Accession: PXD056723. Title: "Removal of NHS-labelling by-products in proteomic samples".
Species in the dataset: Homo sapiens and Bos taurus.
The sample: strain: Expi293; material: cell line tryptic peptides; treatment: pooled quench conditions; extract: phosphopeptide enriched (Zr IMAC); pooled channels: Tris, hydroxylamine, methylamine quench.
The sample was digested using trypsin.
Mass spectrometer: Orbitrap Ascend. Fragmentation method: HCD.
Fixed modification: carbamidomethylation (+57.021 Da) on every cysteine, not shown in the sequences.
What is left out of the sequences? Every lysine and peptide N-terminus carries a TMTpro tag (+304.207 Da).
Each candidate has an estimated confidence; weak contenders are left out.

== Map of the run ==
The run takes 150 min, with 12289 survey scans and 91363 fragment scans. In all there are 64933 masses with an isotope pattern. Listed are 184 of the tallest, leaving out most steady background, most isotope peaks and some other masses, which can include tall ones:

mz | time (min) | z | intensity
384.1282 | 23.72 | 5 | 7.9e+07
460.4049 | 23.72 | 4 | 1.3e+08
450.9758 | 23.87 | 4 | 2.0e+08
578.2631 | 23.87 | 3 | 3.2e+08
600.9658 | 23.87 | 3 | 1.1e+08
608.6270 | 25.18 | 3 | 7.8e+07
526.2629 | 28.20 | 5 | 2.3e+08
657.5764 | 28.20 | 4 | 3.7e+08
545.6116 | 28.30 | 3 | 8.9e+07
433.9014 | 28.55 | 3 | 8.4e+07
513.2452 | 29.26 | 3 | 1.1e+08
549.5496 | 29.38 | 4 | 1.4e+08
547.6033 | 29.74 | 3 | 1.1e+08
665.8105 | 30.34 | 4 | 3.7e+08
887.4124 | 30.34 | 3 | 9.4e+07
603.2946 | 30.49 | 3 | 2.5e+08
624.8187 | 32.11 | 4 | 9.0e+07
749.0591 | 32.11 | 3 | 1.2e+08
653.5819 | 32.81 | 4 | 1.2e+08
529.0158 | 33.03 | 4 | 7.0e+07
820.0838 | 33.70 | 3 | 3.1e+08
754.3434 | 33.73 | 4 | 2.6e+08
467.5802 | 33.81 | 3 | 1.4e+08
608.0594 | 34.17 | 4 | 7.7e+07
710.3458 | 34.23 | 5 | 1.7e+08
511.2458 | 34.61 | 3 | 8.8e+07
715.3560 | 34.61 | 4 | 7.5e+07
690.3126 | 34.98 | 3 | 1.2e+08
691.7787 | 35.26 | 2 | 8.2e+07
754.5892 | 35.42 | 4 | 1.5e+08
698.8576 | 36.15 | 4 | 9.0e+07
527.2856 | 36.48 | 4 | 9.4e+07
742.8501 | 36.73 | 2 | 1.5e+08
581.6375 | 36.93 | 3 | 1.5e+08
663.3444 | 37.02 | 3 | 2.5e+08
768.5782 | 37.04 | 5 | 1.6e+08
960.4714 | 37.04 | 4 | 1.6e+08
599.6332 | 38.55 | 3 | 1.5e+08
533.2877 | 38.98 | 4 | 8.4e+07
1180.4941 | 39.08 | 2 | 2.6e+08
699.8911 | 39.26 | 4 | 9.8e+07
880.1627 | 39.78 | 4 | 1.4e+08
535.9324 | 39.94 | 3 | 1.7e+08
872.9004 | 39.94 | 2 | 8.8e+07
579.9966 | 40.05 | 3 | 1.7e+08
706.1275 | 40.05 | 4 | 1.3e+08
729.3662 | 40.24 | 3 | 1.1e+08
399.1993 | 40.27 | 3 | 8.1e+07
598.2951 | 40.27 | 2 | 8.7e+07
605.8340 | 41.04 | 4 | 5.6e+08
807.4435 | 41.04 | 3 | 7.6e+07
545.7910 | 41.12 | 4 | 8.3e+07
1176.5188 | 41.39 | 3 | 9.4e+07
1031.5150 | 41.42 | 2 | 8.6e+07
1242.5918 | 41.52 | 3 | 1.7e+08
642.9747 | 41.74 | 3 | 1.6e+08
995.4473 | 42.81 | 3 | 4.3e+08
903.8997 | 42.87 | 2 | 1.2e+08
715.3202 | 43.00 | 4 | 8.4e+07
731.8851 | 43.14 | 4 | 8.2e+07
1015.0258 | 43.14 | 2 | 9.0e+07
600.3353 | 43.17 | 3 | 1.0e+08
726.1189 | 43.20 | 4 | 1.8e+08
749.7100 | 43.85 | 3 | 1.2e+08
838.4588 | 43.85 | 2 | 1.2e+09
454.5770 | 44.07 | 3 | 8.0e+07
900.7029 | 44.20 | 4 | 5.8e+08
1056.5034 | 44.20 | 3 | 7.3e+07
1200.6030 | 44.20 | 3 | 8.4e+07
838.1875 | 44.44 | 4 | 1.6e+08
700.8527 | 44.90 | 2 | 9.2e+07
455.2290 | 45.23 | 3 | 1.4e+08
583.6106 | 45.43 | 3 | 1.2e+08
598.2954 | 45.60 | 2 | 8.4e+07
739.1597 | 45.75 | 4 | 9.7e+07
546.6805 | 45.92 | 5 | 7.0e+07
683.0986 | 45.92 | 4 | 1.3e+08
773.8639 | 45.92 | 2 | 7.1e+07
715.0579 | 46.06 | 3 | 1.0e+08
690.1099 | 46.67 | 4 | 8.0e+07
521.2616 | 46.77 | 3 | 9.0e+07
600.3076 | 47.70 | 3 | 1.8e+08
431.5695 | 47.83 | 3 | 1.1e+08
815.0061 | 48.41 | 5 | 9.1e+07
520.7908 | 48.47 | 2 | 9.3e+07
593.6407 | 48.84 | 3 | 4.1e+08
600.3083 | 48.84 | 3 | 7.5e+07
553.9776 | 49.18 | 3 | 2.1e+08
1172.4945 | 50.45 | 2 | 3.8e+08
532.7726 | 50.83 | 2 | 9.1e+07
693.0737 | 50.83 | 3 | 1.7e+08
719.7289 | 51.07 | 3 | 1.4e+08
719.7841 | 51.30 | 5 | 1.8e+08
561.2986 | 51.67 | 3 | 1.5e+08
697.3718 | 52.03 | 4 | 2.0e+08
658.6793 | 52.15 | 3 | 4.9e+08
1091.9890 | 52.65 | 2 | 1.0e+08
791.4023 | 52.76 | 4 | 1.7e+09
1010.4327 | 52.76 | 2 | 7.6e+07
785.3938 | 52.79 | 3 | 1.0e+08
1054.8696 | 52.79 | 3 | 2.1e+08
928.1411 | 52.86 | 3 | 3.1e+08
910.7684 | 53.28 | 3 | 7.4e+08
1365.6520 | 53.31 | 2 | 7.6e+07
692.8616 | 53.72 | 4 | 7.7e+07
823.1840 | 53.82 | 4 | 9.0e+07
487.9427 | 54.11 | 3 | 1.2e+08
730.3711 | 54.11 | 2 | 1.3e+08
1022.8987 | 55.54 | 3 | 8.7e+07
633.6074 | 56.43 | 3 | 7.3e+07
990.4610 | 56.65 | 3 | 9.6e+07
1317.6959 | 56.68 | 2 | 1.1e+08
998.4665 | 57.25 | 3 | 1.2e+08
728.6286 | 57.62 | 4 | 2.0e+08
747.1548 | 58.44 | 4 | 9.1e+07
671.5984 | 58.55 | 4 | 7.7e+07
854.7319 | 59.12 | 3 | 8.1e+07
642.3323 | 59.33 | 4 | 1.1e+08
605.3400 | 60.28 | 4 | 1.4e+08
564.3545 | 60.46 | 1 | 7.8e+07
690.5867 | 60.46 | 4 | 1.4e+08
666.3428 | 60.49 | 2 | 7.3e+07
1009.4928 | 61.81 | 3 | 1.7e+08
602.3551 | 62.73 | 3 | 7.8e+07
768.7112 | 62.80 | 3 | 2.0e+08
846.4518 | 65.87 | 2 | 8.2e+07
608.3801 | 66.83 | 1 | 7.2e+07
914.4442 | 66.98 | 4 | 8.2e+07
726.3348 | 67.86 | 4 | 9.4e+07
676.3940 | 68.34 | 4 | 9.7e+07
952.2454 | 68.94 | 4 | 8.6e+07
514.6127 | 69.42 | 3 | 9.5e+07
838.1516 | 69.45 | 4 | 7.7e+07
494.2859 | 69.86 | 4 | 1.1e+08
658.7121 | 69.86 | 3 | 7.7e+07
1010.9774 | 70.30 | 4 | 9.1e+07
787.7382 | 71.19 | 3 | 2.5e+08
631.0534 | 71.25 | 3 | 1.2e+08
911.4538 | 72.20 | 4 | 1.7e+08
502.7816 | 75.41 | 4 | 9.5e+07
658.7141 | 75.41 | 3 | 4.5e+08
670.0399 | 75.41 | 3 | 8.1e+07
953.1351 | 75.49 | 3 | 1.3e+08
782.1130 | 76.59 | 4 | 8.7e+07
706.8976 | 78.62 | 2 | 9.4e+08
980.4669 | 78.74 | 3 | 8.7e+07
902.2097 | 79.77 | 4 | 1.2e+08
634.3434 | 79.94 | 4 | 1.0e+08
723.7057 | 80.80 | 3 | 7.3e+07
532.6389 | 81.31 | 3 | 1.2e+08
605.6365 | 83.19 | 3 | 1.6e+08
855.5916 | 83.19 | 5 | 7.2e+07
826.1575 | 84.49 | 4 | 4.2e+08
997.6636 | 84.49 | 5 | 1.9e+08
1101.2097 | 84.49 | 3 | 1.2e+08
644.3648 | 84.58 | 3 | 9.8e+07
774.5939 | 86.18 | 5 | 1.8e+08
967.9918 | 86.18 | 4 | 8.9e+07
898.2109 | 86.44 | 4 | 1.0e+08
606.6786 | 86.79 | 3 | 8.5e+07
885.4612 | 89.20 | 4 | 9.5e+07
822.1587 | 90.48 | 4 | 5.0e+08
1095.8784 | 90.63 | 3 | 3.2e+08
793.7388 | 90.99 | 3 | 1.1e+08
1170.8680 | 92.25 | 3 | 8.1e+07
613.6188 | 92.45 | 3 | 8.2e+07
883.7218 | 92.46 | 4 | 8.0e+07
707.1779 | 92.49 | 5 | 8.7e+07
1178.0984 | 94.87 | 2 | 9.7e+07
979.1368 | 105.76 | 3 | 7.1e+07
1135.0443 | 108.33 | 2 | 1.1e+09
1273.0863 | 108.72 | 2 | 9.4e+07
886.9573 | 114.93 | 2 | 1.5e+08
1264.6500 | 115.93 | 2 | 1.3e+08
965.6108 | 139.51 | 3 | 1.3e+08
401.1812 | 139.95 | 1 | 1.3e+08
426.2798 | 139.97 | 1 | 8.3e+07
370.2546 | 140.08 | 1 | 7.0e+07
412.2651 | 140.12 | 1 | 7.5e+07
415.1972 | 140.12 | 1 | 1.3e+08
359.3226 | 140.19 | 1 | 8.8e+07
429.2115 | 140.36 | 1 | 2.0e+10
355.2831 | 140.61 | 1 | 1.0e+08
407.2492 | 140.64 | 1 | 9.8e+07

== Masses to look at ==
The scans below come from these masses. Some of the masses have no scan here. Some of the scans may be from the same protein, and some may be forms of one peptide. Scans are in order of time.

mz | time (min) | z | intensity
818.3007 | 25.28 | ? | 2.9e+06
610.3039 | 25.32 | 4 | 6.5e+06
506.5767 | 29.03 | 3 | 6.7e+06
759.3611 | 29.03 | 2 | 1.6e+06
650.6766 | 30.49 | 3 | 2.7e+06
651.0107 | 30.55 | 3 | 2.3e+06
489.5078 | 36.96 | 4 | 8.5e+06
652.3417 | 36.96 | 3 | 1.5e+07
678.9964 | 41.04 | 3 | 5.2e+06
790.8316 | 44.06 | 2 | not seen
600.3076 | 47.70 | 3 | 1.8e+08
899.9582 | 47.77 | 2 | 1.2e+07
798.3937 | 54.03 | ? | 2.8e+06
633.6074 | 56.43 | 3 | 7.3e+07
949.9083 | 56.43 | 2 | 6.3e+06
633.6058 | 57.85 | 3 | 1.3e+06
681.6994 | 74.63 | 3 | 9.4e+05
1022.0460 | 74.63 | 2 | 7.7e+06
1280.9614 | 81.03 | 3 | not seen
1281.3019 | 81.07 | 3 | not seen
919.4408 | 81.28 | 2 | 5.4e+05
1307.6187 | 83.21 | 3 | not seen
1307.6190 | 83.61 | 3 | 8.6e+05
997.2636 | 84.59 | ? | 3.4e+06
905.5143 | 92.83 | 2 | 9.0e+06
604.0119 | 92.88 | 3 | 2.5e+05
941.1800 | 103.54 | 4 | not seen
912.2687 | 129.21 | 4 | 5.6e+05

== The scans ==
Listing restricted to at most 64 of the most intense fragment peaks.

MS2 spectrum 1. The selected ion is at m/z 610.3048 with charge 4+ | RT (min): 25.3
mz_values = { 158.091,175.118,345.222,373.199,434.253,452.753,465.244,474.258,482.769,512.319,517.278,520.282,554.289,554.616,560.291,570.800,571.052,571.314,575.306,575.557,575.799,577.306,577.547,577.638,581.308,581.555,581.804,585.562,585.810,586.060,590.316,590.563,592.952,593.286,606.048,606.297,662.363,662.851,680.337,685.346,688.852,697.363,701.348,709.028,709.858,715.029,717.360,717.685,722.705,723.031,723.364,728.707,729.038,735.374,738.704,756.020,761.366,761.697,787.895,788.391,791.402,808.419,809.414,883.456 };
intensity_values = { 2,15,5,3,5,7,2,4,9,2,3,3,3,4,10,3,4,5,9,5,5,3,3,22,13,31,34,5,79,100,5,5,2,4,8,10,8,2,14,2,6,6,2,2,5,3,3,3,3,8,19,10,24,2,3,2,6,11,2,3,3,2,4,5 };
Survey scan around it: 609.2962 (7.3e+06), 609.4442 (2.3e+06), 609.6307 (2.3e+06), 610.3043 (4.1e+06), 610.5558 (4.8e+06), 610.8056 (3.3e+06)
Peak annotations:
175.118	y1 +R
345.222	y3 +GL
474.258	y4 +E
571.314	y5 +P
883.456	y8 +PSQ
520.282	y9(2+) +R
662.851	y11(2+) +RE
592.952	y14(3+) +ERS[Phospho]
434.253	b1 +E
662.363	b3 +VE
791.402	b4 +E
158.091	y1-17
554.289	y5-17
575.799	y10-18(2+)
697.363	y12-98(2+)
465.244	b5-18(2+)
585.810	prec-98(4+)
606.048	prec-17(4+)
586.060	prec-98(4+) M+1
593.286	y14(3+) M+1
606.297	prec-17(4+) M+1
Assignment: EVEERS[Phospho]RERPSQPEGLR (prob. 98%)
Protein: Eukaryotic translation initiation factor 4 gamma 1 (EIF4G1, Q04637)

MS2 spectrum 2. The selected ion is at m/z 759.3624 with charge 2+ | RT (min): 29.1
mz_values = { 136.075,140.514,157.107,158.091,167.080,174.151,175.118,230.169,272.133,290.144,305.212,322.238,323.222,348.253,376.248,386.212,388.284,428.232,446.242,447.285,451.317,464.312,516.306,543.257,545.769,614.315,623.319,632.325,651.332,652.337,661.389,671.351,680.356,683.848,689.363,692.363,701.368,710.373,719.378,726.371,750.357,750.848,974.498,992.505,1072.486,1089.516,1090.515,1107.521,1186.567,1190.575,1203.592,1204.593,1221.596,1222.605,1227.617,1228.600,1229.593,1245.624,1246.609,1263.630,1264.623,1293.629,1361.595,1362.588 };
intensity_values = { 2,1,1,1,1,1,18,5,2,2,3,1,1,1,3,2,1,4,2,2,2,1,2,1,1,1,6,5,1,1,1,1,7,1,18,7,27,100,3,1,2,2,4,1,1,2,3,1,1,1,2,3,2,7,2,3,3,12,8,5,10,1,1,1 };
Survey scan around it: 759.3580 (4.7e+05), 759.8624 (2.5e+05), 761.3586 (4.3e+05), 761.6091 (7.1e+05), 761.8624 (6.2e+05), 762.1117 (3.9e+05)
Peak annotations:
175.118	y1 +R
290.144	y2 +D
446.242	y3 +R
376.248	b1 +A
447.285	b2 +A
1072.486	b7
157.107	y1-18
158.091	y1-17
272.133	y2-18
428.232	y3-18
543.257	y4-18
516.306	b3-98
974.498	b7-98
1245.624	b9-98
623.319	b9-98(2+)
348.253	a1
710.373	prec-98(2+)
750.357	prec-18(2+)
750.848	prec-17(2+)
305.212	tag ion
Assignment: AAS[Phospho]LTEDRDR (prob. 85%); alternatively AASLT[Phospho]EDRDR (prob. 10%)
Positional isomers that this scan does not fully resolve.
Protein: Eukaryotic translation initiation factor 4 gamma 1 (EIF4G1, Q04637)

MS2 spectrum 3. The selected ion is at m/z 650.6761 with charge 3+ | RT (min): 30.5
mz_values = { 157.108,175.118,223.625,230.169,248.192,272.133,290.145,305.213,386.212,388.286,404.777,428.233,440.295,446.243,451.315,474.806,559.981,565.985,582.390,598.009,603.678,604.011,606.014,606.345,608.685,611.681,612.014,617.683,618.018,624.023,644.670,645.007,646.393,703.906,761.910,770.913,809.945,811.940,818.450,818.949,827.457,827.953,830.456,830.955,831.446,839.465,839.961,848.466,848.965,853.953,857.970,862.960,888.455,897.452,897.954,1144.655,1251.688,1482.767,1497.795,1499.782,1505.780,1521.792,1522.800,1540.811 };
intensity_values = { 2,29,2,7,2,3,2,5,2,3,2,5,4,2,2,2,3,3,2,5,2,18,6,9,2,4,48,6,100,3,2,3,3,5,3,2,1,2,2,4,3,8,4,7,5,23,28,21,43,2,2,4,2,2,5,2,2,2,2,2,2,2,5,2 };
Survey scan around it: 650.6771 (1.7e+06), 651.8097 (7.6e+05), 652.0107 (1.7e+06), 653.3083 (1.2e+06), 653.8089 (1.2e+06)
Against scan 2, this peptide measures about 432.30 Da heavier. Shared peaks include that scan's y1, y2 and y3.
Peak annotations:
175.118	y1 +R
290.145	y2 +D
446.243	y3 +R
223.625	y3(2+)
404.777	b2(2+) +KA
440.295	b3(2+) +A
888.455	b10(2+)
157.108	y1-18
272.133	y2-18
428.233	y3-18
474.806	b4-98(2+)
646.393	b7-98(2+)
703.906	b8-98(2+)
839.465	b10-98(2+)
618.018	prec-98(3+)
644.670	prec-18(3+)
645.007	prec-17(3+)
305.213	tag ion
839.961	b10-98(2+) M+1
Assignment: KAAS[Phospho]LTEDRDR (prob. 95%); alternatively KAASLT[Phospho]EDRDR (prob. 5%)
Positional isomers that this scan does not fully resolve.
Protein: Eukaryotic translation initiation factor 4 gamma 1 (EIF4G1, Q04637)

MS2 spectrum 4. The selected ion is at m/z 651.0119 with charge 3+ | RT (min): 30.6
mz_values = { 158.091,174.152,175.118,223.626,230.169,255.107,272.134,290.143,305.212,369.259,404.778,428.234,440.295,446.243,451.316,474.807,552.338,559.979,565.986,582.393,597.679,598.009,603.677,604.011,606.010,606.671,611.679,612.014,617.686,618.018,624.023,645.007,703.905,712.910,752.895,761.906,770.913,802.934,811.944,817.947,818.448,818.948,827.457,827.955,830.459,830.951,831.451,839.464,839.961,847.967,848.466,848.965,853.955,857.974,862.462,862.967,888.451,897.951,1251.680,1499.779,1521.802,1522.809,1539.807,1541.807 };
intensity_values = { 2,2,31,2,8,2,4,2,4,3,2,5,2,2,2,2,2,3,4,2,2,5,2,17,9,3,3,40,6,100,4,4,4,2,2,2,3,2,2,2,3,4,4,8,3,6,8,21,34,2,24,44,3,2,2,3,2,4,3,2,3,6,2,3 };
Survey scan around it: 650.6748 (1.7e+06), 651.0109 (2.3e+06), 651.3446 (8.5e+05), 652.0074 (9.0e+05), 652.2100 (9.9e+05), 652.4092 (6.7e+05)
Peak annotations:
175.118	y1 +R
290.143	y2 +D
446.243	y3 +R
223.626	y3(2+)
369.259	b1(2+) +K
404.778	b2(2+) +A
440.295	b3(2+) +A
752.895	b8(2+)
830.951	b9(2+) +R
888.451	b10(2+) +D
158.091	y1-17
272.134	y2-18
428.234	y3-18
474.807	b4-98(2+)
703.905	b8-98(2+)
839.464	b10-98(2+)
618.018	prec-98(3+)
645.007	prec-17(3+)
305.212	tag ion
831.451	b9(2+) M+1
839.961	b10-98(2+) M+1
Assignment: KAAS[Phospho]LTEDRDR at M+1 (prob. 75%); alternatively KAASLT[Phospho]EDRDR at M+1 (prob. 5%); alternatively something else (prob. 20%)
Positional isomers that this scan does not fully resolve.
Protein: Eukaryotic translation initiation factor 4 gamma 1 (EIF4G1, Q04637), if the peptide is right

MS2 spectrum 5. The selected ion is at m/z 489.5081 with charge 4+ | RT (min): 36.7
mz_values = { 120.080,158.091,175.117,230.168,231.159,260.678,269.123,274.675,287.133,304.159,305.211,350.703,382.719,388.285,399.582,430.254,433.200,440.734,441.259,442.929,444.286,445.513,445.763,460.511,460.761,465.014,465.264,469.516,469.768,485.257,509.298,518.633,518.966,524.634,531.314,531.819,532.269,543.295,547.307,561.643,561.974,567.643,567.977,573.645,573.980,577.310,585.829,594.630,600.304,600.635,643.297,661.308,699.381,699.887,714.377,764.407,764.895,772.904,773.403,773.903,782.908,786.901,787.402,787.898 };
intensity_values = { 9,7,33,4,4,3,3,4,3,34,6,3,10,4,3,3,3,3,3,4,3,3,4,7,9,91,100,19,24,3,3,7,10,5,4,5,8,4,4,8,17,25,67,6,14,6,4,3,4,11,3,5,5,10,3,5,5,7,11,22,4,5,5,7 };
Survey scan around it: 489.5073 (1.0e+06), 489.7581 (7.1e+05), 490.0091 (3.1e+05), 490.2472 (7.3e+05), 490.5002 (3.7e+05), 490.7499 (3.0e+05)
Peak annotations:
175.117	y1 +R
304.159	y2 +E
433.200	y3 +E
532.269	y4 +V
661.308	y5 +E
547.307	y6(2+) +K
231.159	b1(2+) +R
274.675	b2(2+) +S
158.091	y1-17
287.133	y2-17
643.297	y5-18
531.314	b2-17
382.719	b4-98(2+)
465.014	prec-98(4+)
120.080	imm. F
305.211	tag ion
465.264	prec-98(4+) M+1
Assignment: RSFS[Phospho]KEVEER (prob. 90%); alternatively RS[Phospho]FSKEVEER (prob. 5%)
Positional isomers that this scan does not fully resolve.
Protein: Eukaryotic translation initiation factor 4 gamma 1 (EIF4G1, Q04637)

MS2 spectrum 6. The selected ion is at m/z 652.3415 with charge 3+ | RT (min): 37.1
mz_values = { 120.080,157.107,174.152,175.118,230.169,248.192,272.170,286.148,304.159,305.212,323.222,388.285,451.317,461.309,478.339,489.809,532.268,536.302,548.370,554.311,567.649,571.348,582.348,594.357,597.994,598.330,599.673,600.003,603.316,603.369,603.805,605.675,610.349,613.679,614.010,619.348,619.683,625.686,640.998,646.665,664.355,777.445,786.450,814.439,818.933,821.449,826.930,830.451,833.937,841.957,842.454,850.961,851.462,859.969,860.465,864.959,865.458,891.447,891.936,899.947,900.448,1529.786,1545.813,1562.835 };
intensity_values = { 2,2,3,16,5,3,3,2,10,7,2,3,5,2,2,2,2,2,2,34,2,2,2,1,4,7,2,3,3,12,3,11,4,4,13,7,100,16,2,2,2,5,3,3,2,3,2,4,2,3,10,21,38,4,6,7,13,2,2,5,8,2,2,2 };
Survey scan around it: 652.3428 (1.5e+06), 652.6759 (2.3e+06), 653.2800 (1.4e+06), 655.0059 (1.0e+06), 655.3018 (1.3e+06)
Same neutral mass as scan 5, in a different charge state and at about the same time. A modification may sit on another residue here, which would move the fragments between the two sites. The peaks in common include that scan's y1, y2 and y4.
Peak annotations:
175.118	y1 +R
304.159	y2 +E
532.268	y4 +VE
664.355	y8(2+)
461.309	b1 +R
157.107	y1-18
286.148	y2-18
777.445	b8-98(2+)
841.957	b9-98(2+)
619.683	prec-98(3+)
646.665	prec-17(3+)
120.080	imm. F
305.212	tag ion
Assignment: RS[Phospho]FSKEVEER (prob. 80%); alternatively RSFS[Phospho]KEVEER (prob. 20%)
Positional isomers that this scan does not fully resolve.
Protein: Eukaryotic translation initiation factor 4 gamma 1 (EIF4G1, Q04637)

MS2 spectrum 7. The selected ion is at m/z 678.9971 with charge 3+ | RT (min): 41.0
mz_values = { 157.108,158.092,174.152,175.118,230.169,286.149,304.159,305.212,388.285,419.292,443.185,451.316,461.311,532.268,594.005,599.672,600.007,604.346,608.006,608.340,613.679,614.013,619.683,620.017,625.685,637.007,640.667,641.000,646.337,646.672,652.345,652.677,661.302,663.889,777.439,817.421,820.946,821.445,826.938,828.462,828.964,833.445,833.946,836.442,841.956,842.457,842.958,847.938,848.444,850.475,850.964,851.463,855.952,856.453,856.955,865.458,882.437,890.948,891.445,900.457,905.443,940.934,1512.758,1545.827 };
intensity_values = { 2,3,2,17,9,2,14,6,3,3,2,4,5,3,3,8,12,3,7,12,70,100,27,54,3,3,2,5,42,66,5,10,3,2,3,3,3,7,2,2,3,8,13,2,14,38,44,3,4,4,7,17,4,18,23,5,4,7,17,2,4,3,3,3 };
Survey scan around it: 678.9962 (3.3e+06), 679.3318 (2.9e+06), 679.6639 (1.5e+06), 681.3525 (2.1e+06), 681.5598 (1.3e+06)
Compared with scan 5, this peptide measures about 79.97 Da heavier. Shared peaks include that scan's y1, y2 and y4.
Peak annotations:
175.118	y1 +R
304.159	y2 +E
532.268	y4 +VE
461.311	b1 +R
157.108	y1-18
158.092	y1-17
286.149	y2-18
817.421	b8-98(2+)
646.337	prec-98(3+)
305.212	tag ion
646.672	prec-98(3+) M+1
Assignment: RS[Phospho]FS[Phospho]KEVEER (prob. 90%)
Protein: Eukaryotic translation initiation factor 4 gamma 1 (EIF4G1, Q04637)

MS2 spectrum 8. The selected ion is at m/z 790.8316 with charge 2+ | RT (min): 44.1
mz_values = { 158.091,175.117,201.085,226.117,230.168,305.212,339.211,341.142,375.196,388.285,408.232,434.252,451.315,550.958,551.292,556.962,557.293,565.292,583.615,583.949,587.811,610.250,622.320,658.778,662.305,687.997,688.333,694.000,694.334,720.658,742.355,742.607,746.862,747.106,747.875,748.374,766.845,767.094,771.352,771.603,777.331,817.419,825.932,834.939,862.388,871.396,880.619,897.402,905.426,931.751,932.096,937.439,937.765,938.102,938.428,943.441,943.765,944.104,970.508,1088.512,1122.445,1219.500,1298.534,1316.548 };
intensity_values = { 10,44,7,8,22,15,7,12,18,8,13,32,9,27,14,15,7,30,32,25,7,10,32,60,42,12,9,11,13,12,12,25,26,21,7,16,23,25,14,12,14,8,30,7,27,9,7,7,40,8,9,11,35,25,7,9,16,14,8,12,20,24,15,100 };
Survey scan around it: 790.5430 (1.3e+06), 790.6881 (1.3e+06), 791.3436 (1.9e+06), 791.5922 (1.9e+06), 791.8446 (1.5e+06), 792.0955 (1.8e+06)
Peak annotations: -
Assignment: no peptide assigned

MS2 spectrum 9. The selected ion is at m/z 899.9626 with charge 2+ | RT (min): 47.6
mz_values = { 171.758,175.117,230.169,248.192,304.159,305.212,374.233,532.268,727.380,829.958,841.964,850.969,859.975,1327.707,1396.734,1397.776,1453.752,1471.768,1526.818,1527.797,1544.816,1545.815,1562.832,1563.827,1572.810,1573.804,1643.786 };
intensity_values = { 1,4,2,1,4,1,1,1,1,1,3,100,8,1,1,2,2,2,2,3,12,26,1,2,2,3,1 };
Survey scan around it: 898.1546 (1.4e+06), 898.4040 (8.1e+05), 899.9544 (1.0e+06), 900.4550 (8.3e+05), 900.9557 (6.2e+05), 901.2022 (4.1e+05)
Compared with scan 5, the neutral mass is about 156.09 Da lighter. Recurring here: that scan's y1, y2 and y4.
Peak annotations:
175.117	y1 +R
304.159	y2 +E
532.268	y4 +VE
1327.707	y8
1397.776	b7-98
1526.818	b8-98
850.969	prec-98(2+)
Assignment: S[Phospho]FSKEVEER (prob. 95%)
Protein: Eukaryotic translation initiation factor 4 gamma 1 (EIF4G1, Q04637)

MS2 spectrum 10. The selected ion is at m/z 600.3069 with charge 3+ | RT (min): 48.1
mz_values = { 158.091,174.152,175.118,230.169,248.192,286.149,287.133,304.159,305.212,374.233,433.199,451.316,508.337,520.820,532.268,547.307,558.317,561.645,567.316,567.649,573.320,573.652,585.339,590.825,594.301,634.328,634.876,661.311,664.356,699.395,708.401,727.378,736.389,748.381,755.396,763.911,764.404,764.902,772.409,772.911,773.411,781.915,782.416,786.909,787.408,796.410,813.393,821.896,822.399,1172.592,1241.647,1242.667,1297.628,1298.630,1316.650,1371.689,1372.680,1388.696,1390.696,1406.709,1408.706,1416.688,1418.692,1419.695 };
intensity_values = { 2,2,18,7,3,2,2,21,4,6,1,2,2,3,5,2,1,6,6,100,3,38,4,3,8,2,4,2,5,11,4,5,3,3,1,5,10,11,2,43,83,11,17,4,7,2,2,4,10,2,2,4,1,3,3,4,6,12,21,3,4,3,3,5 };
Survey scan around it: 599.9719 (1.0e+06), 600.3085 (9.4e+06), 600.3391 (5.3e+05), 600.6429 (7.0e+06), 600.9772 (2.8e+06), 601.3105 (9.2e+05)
The same neutral mass as scan 9, at another charge. Recurring here: scan 9's y1, y2 and y4.
Peak annotations:
175.118	y1 +R
304.159	y2 +E
433.199	y3 +E
532.268	y4 +V
661.311	y5 +E
547.307	y6(2+) +K
590.825	y7(2+) +S
664.356	y8(2+) +F
634.328	b5(2+)
748.381	b7(2+) +VE
158.091	y1-17
286.149	y2-18
287.133	y2-17
520.820	b4-98(2+)
585.339	b5-98(2+)
634.876	b6-98(2+)
699.395	b7-98(2+)
763.911	b8-98(2+)
567.649	prec-98(3+)
594.301	prec-18(3+)
305.212	tag ion
Assignment: S[Phospho]FSKEVEER (prob. 99%)
Protein: Eukaryotic translation initiation factor 4 gamma 1 (EIF4G1, Q04637)

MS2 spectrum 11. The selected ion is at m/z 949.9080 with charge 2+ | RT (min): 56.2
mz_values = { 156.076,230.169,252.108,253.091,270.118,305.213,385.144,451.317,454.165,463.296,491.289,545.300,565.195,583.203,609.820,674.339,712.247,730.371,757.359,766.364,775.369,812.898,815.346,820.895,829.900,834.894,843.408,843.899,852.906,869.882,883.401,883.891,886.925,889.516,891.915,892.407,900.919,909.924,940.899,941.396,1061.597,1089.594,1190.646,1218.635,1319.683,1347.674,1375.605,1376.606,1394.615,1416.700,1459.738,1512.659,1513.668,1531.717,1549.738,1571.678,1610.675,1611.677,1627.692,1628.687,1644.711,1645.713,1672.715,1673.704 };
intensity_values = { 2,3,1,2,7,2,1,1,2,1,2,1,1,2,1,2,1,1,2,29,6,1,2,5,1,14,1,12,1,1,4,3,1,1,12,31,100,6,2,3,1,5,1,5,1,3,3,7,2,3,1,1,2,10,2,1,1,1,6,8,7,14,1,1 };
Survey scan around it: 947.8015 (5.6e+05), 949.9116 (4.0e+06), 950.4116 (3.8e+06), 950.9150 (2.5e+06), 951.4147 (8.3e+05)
Peak annotations:
270.118	y2 +HN
385.144	y3 +D
491.289	b1 +W
889.516	b4 +LRE
1089.594	b6 +AE
545.300	b6(2+)
1218.635	b7 +E
609.820	b7(2+)
1347.674	b8 +E
674.339	b8(2+)
815.346	b10(2+) +S[Phospho]D
883.891	b11(2+) +H
252.108	y2-18
253.091	y2-17
454.165	y4-98
583.203	y5-98
712.247	y6-98
1416.700	b9-98
1531.717	b10-98
1611.677	b10-18
766.364	b10-98(2+)
834.894	b11-98(2+)
463.296	a1
1061.597	a6
1190.646	a7
1319.683	a8
900.919	prec-98(2+)
940.899	prec-18(2+)
941.396	prec-17(2+)
305.213	tag ion
Assignment: WLREAEEES[Phospho]DHN (prob. 99%)
Protein: Eukaryotic translation initiation factor 4 gamma 1 (EIF4G1, Q04637)

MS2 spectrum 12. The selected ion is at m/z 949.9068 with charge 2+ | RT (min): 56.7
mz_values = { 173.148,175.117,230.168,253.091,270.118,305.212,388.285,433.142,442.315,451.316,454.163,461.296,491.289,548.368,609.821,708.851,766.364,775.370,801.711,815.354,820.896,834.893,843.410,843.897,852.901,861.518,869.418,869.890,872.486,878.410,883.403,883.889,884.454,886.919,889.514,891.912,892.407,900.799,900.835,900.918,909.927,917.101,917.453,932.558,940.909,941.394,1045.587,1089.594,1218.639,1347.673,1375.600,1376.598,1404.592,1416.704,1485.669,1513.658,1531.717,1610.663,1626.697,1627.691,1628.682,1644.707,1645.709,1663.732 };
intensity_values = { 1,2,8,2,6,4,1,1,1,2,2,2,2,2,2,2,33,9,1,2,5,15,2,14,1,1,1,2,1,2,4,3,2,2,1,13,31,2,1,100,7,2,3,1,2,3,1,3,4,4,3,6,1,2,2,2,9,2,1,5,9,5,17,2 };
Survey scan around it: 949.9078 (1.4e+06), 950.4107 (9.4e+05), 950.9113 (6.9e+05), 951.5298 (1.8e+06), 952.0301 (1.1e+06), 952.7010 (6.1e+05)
The same precursor as scan 11 and at about the same time. Recurring here: that scan's b4, b6, b7, b7(2+), b8, b10(2+), b11(2+) and y2.
Peak annotations:
270.118	y2 +HN
491.289	b1 +W
889.514	b4 +LRE
1089.594	b6 +AE
1218.639	b7 +E
609.821	b7(2+)
1347.673	b8 +E
815.354	b10(2+) +S[Phospho]D
883.889	b11(2+) +H
253.091	y2-17
454.163	y4-98
872.486	b4-17
1416.704	b9-98
708.851	b9-98(2+)
1531.717	b10-98
766.364	b10-98(2+)
834.893	b11-98(2+)
861.518	a4
900.918	prec-98(2+)
940.909	prec-18(2+)
941.394	prec-17(2+)
305.212	tag ion
Assignment: WLREAEEES[Phospho]DHN (prob. 99%)
Protein: Eukaryotic translation initiation factor 4 gamma 1 (EIF4G1, Q04637)

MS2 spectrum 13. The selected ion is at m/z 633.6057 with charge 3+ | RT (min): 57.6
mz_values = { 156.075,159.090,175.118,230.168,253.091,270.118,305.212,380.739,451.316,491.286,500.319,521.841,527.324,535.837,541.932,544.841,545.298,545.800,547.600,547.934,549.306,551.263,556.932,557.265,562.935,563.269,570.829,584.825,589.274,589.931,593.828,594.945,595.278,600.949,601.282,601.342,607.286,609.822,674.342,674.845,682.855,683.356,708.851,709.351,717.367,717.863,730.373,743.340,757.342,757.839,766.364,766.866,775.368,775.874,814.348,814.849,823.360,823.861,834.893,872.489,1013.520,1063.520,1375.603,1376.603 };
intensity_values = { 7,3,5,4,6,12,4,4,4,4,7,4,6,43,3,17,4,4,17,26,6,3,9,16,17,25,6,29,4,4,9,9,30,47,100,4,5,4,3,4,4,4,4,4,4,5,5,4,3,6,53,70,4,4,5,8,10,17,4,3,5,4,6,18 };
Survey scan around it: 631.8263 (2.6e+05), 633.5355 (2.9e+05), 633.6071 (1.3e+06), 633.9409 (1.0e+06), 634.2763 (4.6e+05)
The same neutral mass as scan 12, at another charge. Shared peaks include that scan's b1, b7(2+) and y2.
Peak annotations:
270.118	y2 +HN
491.286	b1 +W
380.739	b3(2+) +LR
545.298	b6(2+) +EAE
609.822	b7(2+) +E
674.342	b8(2+) +E
757.839	b9(2+) +S[Phospho]
253.091	y2-17
872.489	b4-17
708.851	b9-98(2+)
766.364	b10-98(2+)
834.893	b11-98(2+)
600.949	prec-98(3+)
159.090	imm. W
305.212	tag ion
545.800	b6(2+) M+1
601.282	prec-98(3+) M+1
674.845	b8(2+) M+1
709.351	b9-98(2+) M+1
766.866	b10-98(2+) M+1
Assignment: WLREAEEES[Phospho]DHN (prob. 99%)
Protein: Eukaryotic translation initiation factor 4 gamma 1 (EIF4G1, Q04637)

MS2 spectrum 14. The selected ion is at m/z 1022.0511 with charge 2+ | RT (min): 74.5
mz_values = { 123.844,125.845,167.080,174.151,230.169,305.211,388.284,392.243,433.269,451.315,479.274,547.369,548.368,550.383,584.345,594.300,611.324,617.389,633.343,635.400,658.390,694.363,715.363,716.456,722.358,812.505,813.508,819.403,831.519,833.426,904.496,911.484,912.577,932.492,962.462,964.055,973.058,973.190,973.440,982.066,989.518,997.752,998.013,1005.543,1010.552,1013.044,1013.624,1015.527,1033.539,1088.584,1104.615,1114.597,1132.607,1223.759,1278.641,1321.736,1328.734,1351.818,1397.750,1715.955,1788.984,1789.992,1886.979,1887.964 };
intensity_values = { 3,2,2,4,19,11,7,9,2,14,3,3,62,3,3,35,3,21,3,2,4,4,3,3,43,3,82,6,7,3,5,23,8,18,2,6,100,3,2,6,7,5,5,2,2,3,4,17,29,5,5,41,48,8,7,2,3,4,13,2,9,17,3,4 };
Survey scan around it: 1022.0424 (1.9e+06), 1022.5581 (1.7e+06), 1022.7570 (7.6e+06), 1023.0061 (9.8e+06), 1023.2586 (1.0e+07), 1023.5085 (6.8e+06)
Peak annotations:
451.315	y1 +K
548.368	y2 +P
715.363	y3 +S[Phospho]
911.484	y5 +PV
1010.552	y6 +V
1321.736	y9 +PLT
392.243	b1 +S
479.274	b2 +S
594.300	b3 +D
722.358	b4 +Q
819.403	b5 +P
932.492	b6 +L
1033.539	b7 +T
1132.607	b8 +V
1328.734	b10 +PV
617.389	y3-98
716.456	y4-98
813.508	y5-98
912.577	y6-98
1013.624	y7-98
1223.759	y9-98
1351.818	y10-98
1015.527	b7-18
1114.597	b8-18
1397.750	b11-98
694.363	a4
904.496	a6
1005.543	a7
1104.615	a8
973.058	prec-98(2+)
1013.044	prec-18(2+)
305.211	tag ion
Assignment: SSDQPLTVPVS[Phospho]PK (prob. 99%)
Protein: Targeting protein for Xklp2 (TPX2, Q9ULW0)

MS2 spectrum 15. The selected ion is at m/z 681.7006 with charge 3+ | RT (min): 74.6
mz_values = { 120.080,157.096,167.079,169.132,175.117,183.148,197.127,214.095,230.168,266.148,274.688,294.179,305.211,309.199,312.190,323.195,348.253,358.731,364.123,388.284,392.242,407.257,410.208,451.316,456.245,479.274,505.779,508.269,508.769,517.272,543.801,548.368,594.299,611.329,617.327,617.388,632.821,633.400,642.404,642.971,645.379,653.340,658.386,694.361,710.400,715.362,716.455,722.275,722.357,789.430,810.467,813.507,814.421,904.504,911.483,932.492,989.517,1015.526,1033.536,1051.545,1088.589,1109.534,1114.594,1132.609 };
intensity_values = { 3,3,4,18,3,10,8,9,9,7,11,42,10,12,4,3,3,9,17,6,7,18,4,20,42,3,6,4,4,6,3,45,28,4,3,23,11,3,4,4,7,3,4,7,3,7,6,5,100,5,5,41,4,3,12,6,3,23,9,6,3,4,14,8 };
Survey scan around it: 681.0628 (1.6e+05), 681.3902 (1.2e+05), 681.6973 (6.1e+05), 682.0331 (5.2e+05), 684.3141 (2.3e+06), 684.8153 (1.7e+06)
The same neutral mass as scan 14, at another charge and at about the same time. The peaks in common include scan 14's b4, b6, b7, b8, y1, y2, y3 and y5.
Peak annotations:
451.316	y1 +K
548.368	y2 +P
274.688	y2(2+)
715.362	y3 +S[Phospho]
911.483	y5 +PV
456.245	y5(2+)
505.779	y6(2+) +V
392.242	b1 +S
479.274	b2 +S
594.299	b3 +D
722.357	b4 +Q
932.492	b6 +PL
1033.536	b7 +T
1132.609	b8 +V
617.388	y3-98
309.199	y3-98(2+)
716.455	y4-98
358.731	y4-98(2+)
813.507	y5-98
407.257	y5-98(2+)
1015.526	b7-18
1114.594	b8-18
694.361	a4
169.132	int VP-28
197.127	int VP
294.179	int PLT-18
312.190	int PLT
364.123	int PVS[Phospho]
305.211	tag ion
Assignment: SSDQPLTVPVS[Phospho]PK (prob. 99%)
Protein: Targeting protein for Xklp2 (TPX2, Q9ULW0)

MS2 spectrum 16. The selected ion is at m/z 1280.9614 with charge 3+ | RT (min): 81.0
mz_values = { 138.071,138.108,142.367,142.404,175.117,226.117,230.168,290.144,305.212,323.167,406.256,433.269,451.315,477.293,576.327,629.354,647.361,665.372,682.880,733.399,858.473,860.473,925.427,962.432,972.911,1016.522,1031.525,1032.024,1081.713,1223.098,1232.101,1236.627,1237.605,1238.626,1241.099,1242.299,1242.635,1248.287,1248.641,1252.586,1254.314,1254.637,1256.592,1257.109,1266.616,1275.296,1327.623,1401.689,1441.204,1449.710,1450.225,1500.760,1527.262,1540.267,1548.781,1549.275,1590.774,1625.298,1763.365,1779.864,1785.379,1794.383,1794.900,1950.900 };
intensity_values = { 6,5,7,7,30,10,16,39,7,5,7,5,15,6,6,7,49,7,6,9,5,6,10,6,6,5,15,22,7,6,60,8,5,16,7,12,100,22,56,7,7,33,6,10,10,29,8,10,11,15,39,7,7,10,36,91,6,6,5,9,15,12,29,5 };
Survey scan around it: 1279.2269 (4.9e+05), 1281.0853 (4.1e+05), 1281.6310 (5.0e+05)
Peak annotations:
175.117	y1 +R
290.144	y2 +D
682.880	y12(2+)
733.399	y13(2+) +T
1031.525	y19(2+)
1449.710	y28(2+)
406.256	b1 +T
477.293	b2 +A
665.372	b4 +ST
1779.864	b15
1441.204	y28-17(2+)
647.361	b4-18
925.427	b6-18
1248.287	prec-98(3+)
1275.296	prec-17(3+)
323.167	int PPQ
305.212	tag ion
1032.024	y19(2+) M+1
Assignment: TASTPT[Phospho]PPQTGGGLEPQANGETPQVAVIVRPDDR (prob. 50%); alternatively TAST[Phospho]PTPPQTGGGLEPQANGETPQVAVIVRPDDR (prob. 35%); alternatively something else (prob. 15%)
Positional isomers that this scan does not fully resolve.
Protein: Eukaryotic translation initiation factor 4 gamma 1 (EIF4G1, Q04637)

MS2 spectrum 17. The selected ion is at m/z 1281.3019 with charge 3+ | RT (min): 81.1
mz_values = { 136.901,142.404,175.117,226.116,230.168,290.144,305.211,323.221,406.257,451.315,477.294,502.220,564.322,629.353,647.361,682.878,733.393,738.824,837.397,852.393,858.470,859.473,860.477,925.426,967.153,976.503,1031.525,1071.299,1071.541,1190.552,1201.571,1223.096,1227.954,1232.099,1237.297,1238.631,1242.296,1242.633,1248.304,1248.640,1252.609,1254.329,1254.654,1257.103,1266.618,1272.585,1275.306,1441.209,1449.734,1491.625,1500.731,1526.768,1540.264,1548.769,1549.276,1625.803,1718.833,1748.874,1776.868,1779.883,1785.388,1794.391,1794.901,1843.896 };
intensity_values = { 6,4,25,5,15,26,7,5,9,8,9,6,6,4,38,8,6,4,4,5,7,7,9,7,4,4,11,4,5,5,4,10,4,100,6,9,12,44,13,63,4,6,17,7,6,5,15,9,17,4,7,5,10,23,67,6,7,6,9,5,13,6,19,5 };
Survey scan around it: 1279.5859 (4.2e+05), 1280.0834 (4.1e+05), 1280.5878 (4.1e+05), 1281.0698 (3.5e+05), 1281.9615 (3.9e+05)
Peak annotations:
175.117	y1 +R
290.144	y2 +D
502.220	y4 +PD
682.878	y12(2+)
1031.525	y19(2+)
1449.734	y28(2+)
1548.769	y30(2+) +PT
406.257	b1 +T
477.294	b2 +A
564.322	b3 +S
1748.874	y16-17
1441.209	y28-17(2+)
1540.264	y30-17(2+)
647.361	b4-98
925.426	b6-18
1248.304	prec-98(3+)
305.211	tag ion
1248.640	prec-98(3+) M+1
1549.276	y30(2+) M+1
Assignment: TAST[Phospho]PTPPQTGGGLEPQANGETPQVAVIVRPDDR at M+1 (prob. 85%); alternatively something else (prob. 15%)
Protein: Eukaryotic translation initiation factor 4 gamma 1 (EIF4G1, Q04637)

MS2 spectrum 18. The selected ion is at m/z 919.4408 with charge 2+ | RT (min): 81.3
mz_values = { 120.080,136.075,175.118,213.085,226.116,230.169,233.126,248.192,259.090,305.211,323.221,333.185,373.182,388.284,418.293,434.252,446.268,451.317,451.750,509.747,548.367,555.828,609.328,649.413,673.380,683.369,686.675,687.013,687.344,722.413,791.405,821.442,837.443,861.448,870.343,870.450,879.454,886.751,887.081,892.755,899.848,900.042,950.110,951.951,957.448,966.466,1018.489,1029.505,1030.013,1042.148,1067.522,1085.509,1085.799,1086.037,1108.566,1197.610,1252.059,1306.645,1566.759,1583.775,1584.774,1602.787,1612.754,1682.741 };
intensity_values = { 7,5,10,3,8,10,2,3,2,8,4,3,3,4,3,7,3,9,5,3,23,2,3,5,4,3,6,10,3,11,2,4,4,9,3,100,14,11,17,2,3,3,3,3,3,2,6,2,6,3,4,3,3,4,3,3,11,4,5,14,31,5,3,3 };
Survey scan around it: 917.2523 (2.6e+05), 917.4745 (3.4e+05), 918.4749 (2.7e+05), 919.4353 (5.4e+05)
Peak annotations:
175.118	y1 +R
333.185	y3 +AS
446.268	y4 +L
609.328	y5 +Y
722.413	y6 +I
837.443	y7 +D
1067.522	y9 +TE
434.252	b1 +E
1306.645	y12-98
673.380	b4-98
1018.489	b7-98
870.450	prec-98(2+)
136.075	imm. Y
305.211	tag ion
Assignment: ELGS[Phospho]TEDIYLASR (prob. 98%)
Protein: Disheveled-associated activator of morphogenesis 2 (DAAM2, Q86T65)

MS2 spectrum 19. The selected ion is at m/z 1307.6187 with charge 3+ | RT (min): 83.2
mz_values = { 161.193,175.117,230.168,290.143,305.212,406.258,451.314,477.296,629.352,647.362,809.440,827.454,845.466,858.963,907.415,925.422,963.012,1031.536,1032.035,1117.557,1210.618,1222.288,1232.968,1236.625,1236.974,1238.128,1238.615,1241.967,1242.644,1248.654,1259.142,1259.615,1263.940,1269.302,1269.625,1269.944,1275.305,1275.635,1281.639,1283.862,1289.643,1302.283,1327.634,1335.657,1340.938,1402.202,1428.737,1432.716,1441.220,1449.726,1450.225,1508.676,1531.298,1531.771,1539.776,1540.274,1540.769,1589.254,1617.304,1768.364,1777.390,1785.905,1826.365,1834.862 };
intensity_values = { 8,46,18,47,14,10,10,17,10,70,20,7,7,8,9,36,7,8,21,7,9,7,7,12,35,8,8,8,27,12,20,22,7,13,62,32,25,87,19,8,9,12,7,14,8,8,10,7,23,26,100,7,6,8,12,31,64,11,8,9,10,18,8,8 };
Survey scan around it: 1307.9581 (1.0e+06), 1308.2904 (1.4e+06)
Peak annotations:
175.117	y1 +R
290.143	y2 +D
1031.536	y19(2+)
1238.128	y24(2+)
1449.726	y28(2+)
406.258	b1 +T
477.296	b2 +A
1441.220	y28-17(2+)
1539.776	y30-98(2+)
647.362	b4-98
925.422	b6-98
305.212	tag ion
1540.274	y30-98(2+) M+1
1540.769	y30-98(2+) M+2
Assignment: TAST[Phospho]PT[Phospho]PPQTGGGLEPQANGETPQVAVIVRPDDR (prob. 70%); alternatively TAS[Phospho]TPT[Phospho]PPQTGGGLEPQANGETPQVAVIVRPDDR (prob. 15%); alternatively something else (prob. 15%)
Positional isomers that this scan does not fully resolve.
Protein: Eukaryotic translation initiation factor 4 gamma 1 (EIF4G1, Q04637)

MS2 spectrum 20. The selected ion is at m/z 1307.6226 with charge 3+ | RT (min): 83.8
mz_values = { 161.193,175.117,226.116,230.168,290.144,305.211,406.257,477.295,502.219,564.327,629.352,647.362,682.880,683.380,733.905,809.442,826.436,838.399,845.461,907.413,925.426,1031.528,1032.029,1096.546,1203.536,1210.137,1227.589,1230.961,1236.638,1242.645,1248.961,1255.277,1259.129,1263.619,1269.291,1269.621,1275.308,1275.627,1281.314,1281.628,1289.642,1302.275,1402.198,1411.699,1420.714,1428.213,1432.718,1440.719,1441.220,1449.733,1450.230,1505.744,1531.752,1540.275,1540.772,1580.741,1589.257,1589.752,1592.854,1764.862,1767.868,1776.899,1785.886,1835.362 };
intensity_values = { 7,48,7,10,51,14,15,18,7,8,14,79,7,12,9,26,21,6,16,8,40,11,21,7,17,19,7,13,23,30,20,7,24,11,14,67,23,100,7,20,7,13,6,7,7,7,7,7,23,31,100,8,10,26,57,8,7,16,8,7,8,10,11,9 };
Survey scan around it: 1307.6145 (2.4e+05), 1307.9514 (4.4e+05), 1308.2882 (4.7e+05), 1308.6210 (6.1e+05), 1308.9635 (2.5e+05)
Peak annotations:
175.117	y1 +R
290.144	y2 +D
502.219	y4 +PD
682.880	y12(2+)
826.436	y15(2+) +GET
1031.528	y19(2+)
1449.733	y28(2+)
406.257	b1 +T
477.295	b2 +A
564.327	b3 +S
1440.719	y28-18(2+)
1441.220	y28-17(2+)
647.362	b4-98
925.426	b6-98
305.211	tag ion
1032.029	y19(2+) M+1
1450.230	y28(2+) M+1
Assignment: TAST[Phospho]PT[Phospho]PPQTGGGLEPQANGETPQVAVIVRPDDR (prob. 45%); alternatively TAST[Phospho]PTPPQT[Phospho]GGGLEPQANGETPQVAVIVRPDDR (prob. 35%); alternatively something else (prob. 20%)
Positional isomers that this scan does not fully resolve.
Protein: Eukaryotic translation initiation factor 4 gamma 1 (EIF4G1, Q04637)

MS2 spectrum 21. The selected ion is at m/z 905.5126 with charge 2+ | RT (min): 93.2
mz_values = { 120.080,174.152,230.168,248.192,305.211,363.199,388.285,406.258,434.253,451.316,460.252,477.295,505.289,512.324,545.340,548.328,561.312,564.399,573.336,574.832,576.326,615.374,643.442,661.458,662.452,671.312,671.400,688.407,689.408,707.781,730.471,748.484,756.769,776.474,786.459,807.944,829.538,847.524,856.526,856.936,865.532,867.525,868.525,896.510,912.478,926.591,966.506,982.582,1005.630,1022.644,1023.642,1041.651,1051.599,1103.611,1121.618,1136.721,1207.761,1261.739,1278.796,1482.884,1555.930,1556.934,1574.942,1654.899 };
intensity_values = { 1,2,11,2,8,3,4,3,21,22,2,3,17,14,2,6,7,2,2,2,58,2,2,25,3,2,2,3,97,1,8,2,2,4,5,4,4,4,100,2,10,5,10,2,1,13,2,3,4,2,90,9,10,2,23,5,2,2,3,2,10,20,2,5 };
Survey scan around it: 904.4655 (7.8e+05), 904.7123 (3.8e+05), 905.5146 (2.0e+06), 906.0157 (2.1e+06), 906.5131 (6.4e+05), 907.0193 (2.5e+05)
Peak annotations:
451.316	y1 +K
564.399	y2 +L
1121.618	y7
561.312	y7(2+)
434.253	b1 +E
505.289	b2 +A
576.326	b3 +A
689.408	b4 +L
786.459	b5 +P
982.582	b7 +PV
643.442	y3-18
730.471	y4-98
829.538	y5-98
926.591	y6-98
1023.642	y7-98
1103.611	y7-18
512.324	y7-98(2+)
1136.721	y8-98
1207.761	y9-98
1278.796	y10-98
671.400	b4-18
1051.599	b8-98
1261.739	b10-98
406.258	a1
477.295	a2
548.328	a3
856.526	prec-98(2+)
896.510	prec-18(2+)
671.312	int PPVS[Phospho]PL
305.211	tag ion
Assignment: EAALPPVS[Phospho]PLK (prob. 99%)
Protein: Eukaryotic translation initiation factor 4 gamma 1 (EIF4G1, Q04637)

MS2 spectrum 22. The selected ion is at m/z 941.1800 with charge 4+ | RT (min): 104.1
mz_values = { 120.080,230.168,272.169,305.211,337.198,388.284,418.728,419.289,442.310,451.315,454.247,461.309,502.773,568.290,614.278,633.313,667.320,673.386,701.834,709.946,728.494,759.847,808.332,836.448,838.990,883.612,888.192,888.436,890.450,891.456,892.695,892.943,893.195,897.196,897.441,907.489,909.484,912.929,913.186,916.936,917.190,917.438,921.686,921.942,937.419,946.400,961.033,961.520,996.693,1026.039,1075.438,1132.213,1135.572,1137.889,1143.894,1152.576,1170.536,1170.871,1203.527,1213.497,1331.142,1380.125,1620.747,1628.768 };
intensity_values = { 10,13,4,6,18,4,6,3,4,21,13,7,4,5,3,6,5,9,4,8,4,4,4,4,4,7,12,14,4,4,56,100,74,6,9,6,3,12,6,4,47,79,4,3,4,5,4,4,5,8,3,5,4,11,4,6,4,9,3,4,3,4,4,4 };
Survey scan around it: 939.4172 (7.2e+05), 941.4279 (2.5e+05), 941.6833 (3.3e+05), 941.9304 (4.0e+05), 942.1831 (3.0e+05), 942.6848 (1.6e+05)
Peak annotations: -
Assignment: no confident match

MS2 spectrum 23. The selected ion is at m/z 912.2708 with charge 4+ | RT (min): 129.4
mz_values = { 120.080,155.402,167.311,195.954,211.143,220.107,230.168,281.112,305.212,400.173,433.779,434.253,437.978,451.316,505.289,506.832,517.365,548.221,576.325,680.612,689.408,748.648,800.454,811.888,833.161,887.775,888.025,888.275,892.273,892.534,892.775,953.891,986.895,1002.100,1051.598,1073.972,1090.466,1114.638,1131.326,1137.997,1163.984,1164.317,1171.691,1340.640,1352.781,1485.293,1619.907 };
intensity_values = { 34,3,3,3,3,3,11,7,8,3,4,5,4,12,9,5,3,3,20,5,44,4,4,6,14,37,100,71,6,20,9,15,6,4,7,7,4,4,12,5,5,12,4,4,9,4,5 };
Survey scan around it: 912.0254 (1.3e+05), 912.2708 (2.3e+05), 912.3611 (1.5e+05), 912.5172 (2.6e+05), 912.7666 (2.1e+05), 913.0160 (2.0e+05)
Against scan 21, this peptide measures about 1836.04 Da heavier. Shared peaks include scan 21's b1, b2, b3, b4 and y1.
Peak annotations:
451.316	y1 +K
506.832	y3(2+) +EK
800.454	y8(2+)
833.161	y14(3+)
434.253	b1 +E
505.289	b2 +A
576.325	b3 +A
689.408	b4 +L
1051.598	b8-98
887.775	prec-98(4+)
305.212	tag ion
888.025	prec-98(4+) M+1
888.275	prec-98(4+) M+2
Assignment: EAALPPVS[Phospho]PLKAALSEEELEKK (prob. 90%)
Protein: Eukaryotic translation initiation factor 4 gamma 1 (EIF4G1, Q04637)

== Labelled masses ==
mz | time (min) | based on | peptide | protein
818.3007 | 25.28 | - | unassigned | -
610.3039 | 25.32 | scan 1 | EVEERS[Phospho]RERPSQPEGLR | EIF4G1
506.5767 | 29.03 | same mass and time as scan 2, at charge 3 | AAS[Phospho]LTEDRDR (site uncertain) | EIF4G1
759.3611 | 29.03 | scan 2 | AAS[Phospho]LTEDRDR (site uncertain) | EIF4G1
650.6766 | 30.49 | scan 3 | KAAS[Phospho]LTEDRDR (site uncertain) | EIF4G1
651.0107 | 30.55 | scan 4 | KAAS[Phospho]LTEDRDR at M+1 (uncertain) | EIF4G1, if the peptide is right
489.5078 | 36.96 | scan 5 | RSFS[Phospho]KEVEER (site uncertain) | EIF4G1
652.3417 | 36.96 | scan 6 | RS[Phospho]FSKEVEER (site uncertain) | EIF4G1
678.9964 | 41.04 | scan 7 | RS[Phospho]FS[Phospho]KEVEER | EIF4G1
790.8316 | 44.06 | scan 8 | unassigned | -
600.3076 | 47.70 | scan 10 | S[Phospho]FSKEVEER | EIF4G1
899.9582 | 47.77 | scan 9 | S[Phospho]FSKEVEER | EIF4G1
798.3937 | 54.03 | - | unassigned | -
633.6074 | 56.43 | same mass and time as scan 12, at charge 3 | WLREAEEES[Phospho]DHN | EIF4G1
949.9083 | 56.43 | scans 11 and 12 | WLREAEEES[Phospho]DHN | EIF4G1
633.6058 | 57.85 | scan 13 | WLREAEEES[Phospho]DHN | EIF4G1
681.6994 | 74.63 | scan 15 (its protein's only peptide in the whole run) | SSDQPLTVPVS[Phospho]PK | TPX2 (rests on one peptide)
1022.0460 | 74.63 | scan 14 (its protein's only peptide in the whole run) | SSDQPLTVPVS[Phospho]PK | TPX2 (rests on one peptide)
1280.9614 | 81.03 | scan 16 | TASTPT[Phospho]PPQTGGGLEPQANGETPQVAVIVRPDDR (site uncertain) | EIF4G1
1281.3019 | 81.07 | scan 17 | TAST[Phospho]PTPPQTGGGLEPQANGETPQVAVIVRPDDR at M+1 | EIF4G1
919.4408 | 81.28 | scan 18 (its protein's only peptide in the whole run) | ELGS[Phospho]TEDIYLASR | DAAM2 (rests on one peptide)
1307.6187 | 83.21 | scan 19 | TAST[Phospho]PT[Phospho]PPQTGGGLEPQANGETPQVAVIVRPDDR (site uncertain) | EIF4G1
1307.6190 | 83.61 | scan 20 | TAST[Phospho]PT[Phospho]PPQTGGGLEPQANGETPQVAVIVRPDDR (site uncertain) | EIF4G1
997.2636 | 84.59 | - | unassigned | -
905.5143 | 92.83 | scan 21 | EAALPPVS[Phospho]PLK | EIF4G1
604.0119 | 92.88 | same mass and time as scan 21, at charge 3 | EAALPPVS[Phospho]PLK | EIF4G1
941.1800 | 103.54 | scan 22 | unassigned | -
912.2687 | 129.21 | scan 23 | EAALPPVS[Phospho]PLKAALSEEELEKK | EIF4G1

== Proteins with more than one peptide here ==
- Scans 1, 2, 3, 5, 6, 7, 9, 10, 11, 12, 13, 16, 17, 19, 20, 21 and 23: 9 peptides of Eukaryotic translation initiation factor 4 gamma 1 (EIF4G1, Q04637). These scans cover residues 202-235, 1184-1216, 1224-1245 and 1588-1599 of its 1599 residues. Scan 4 may belong here too.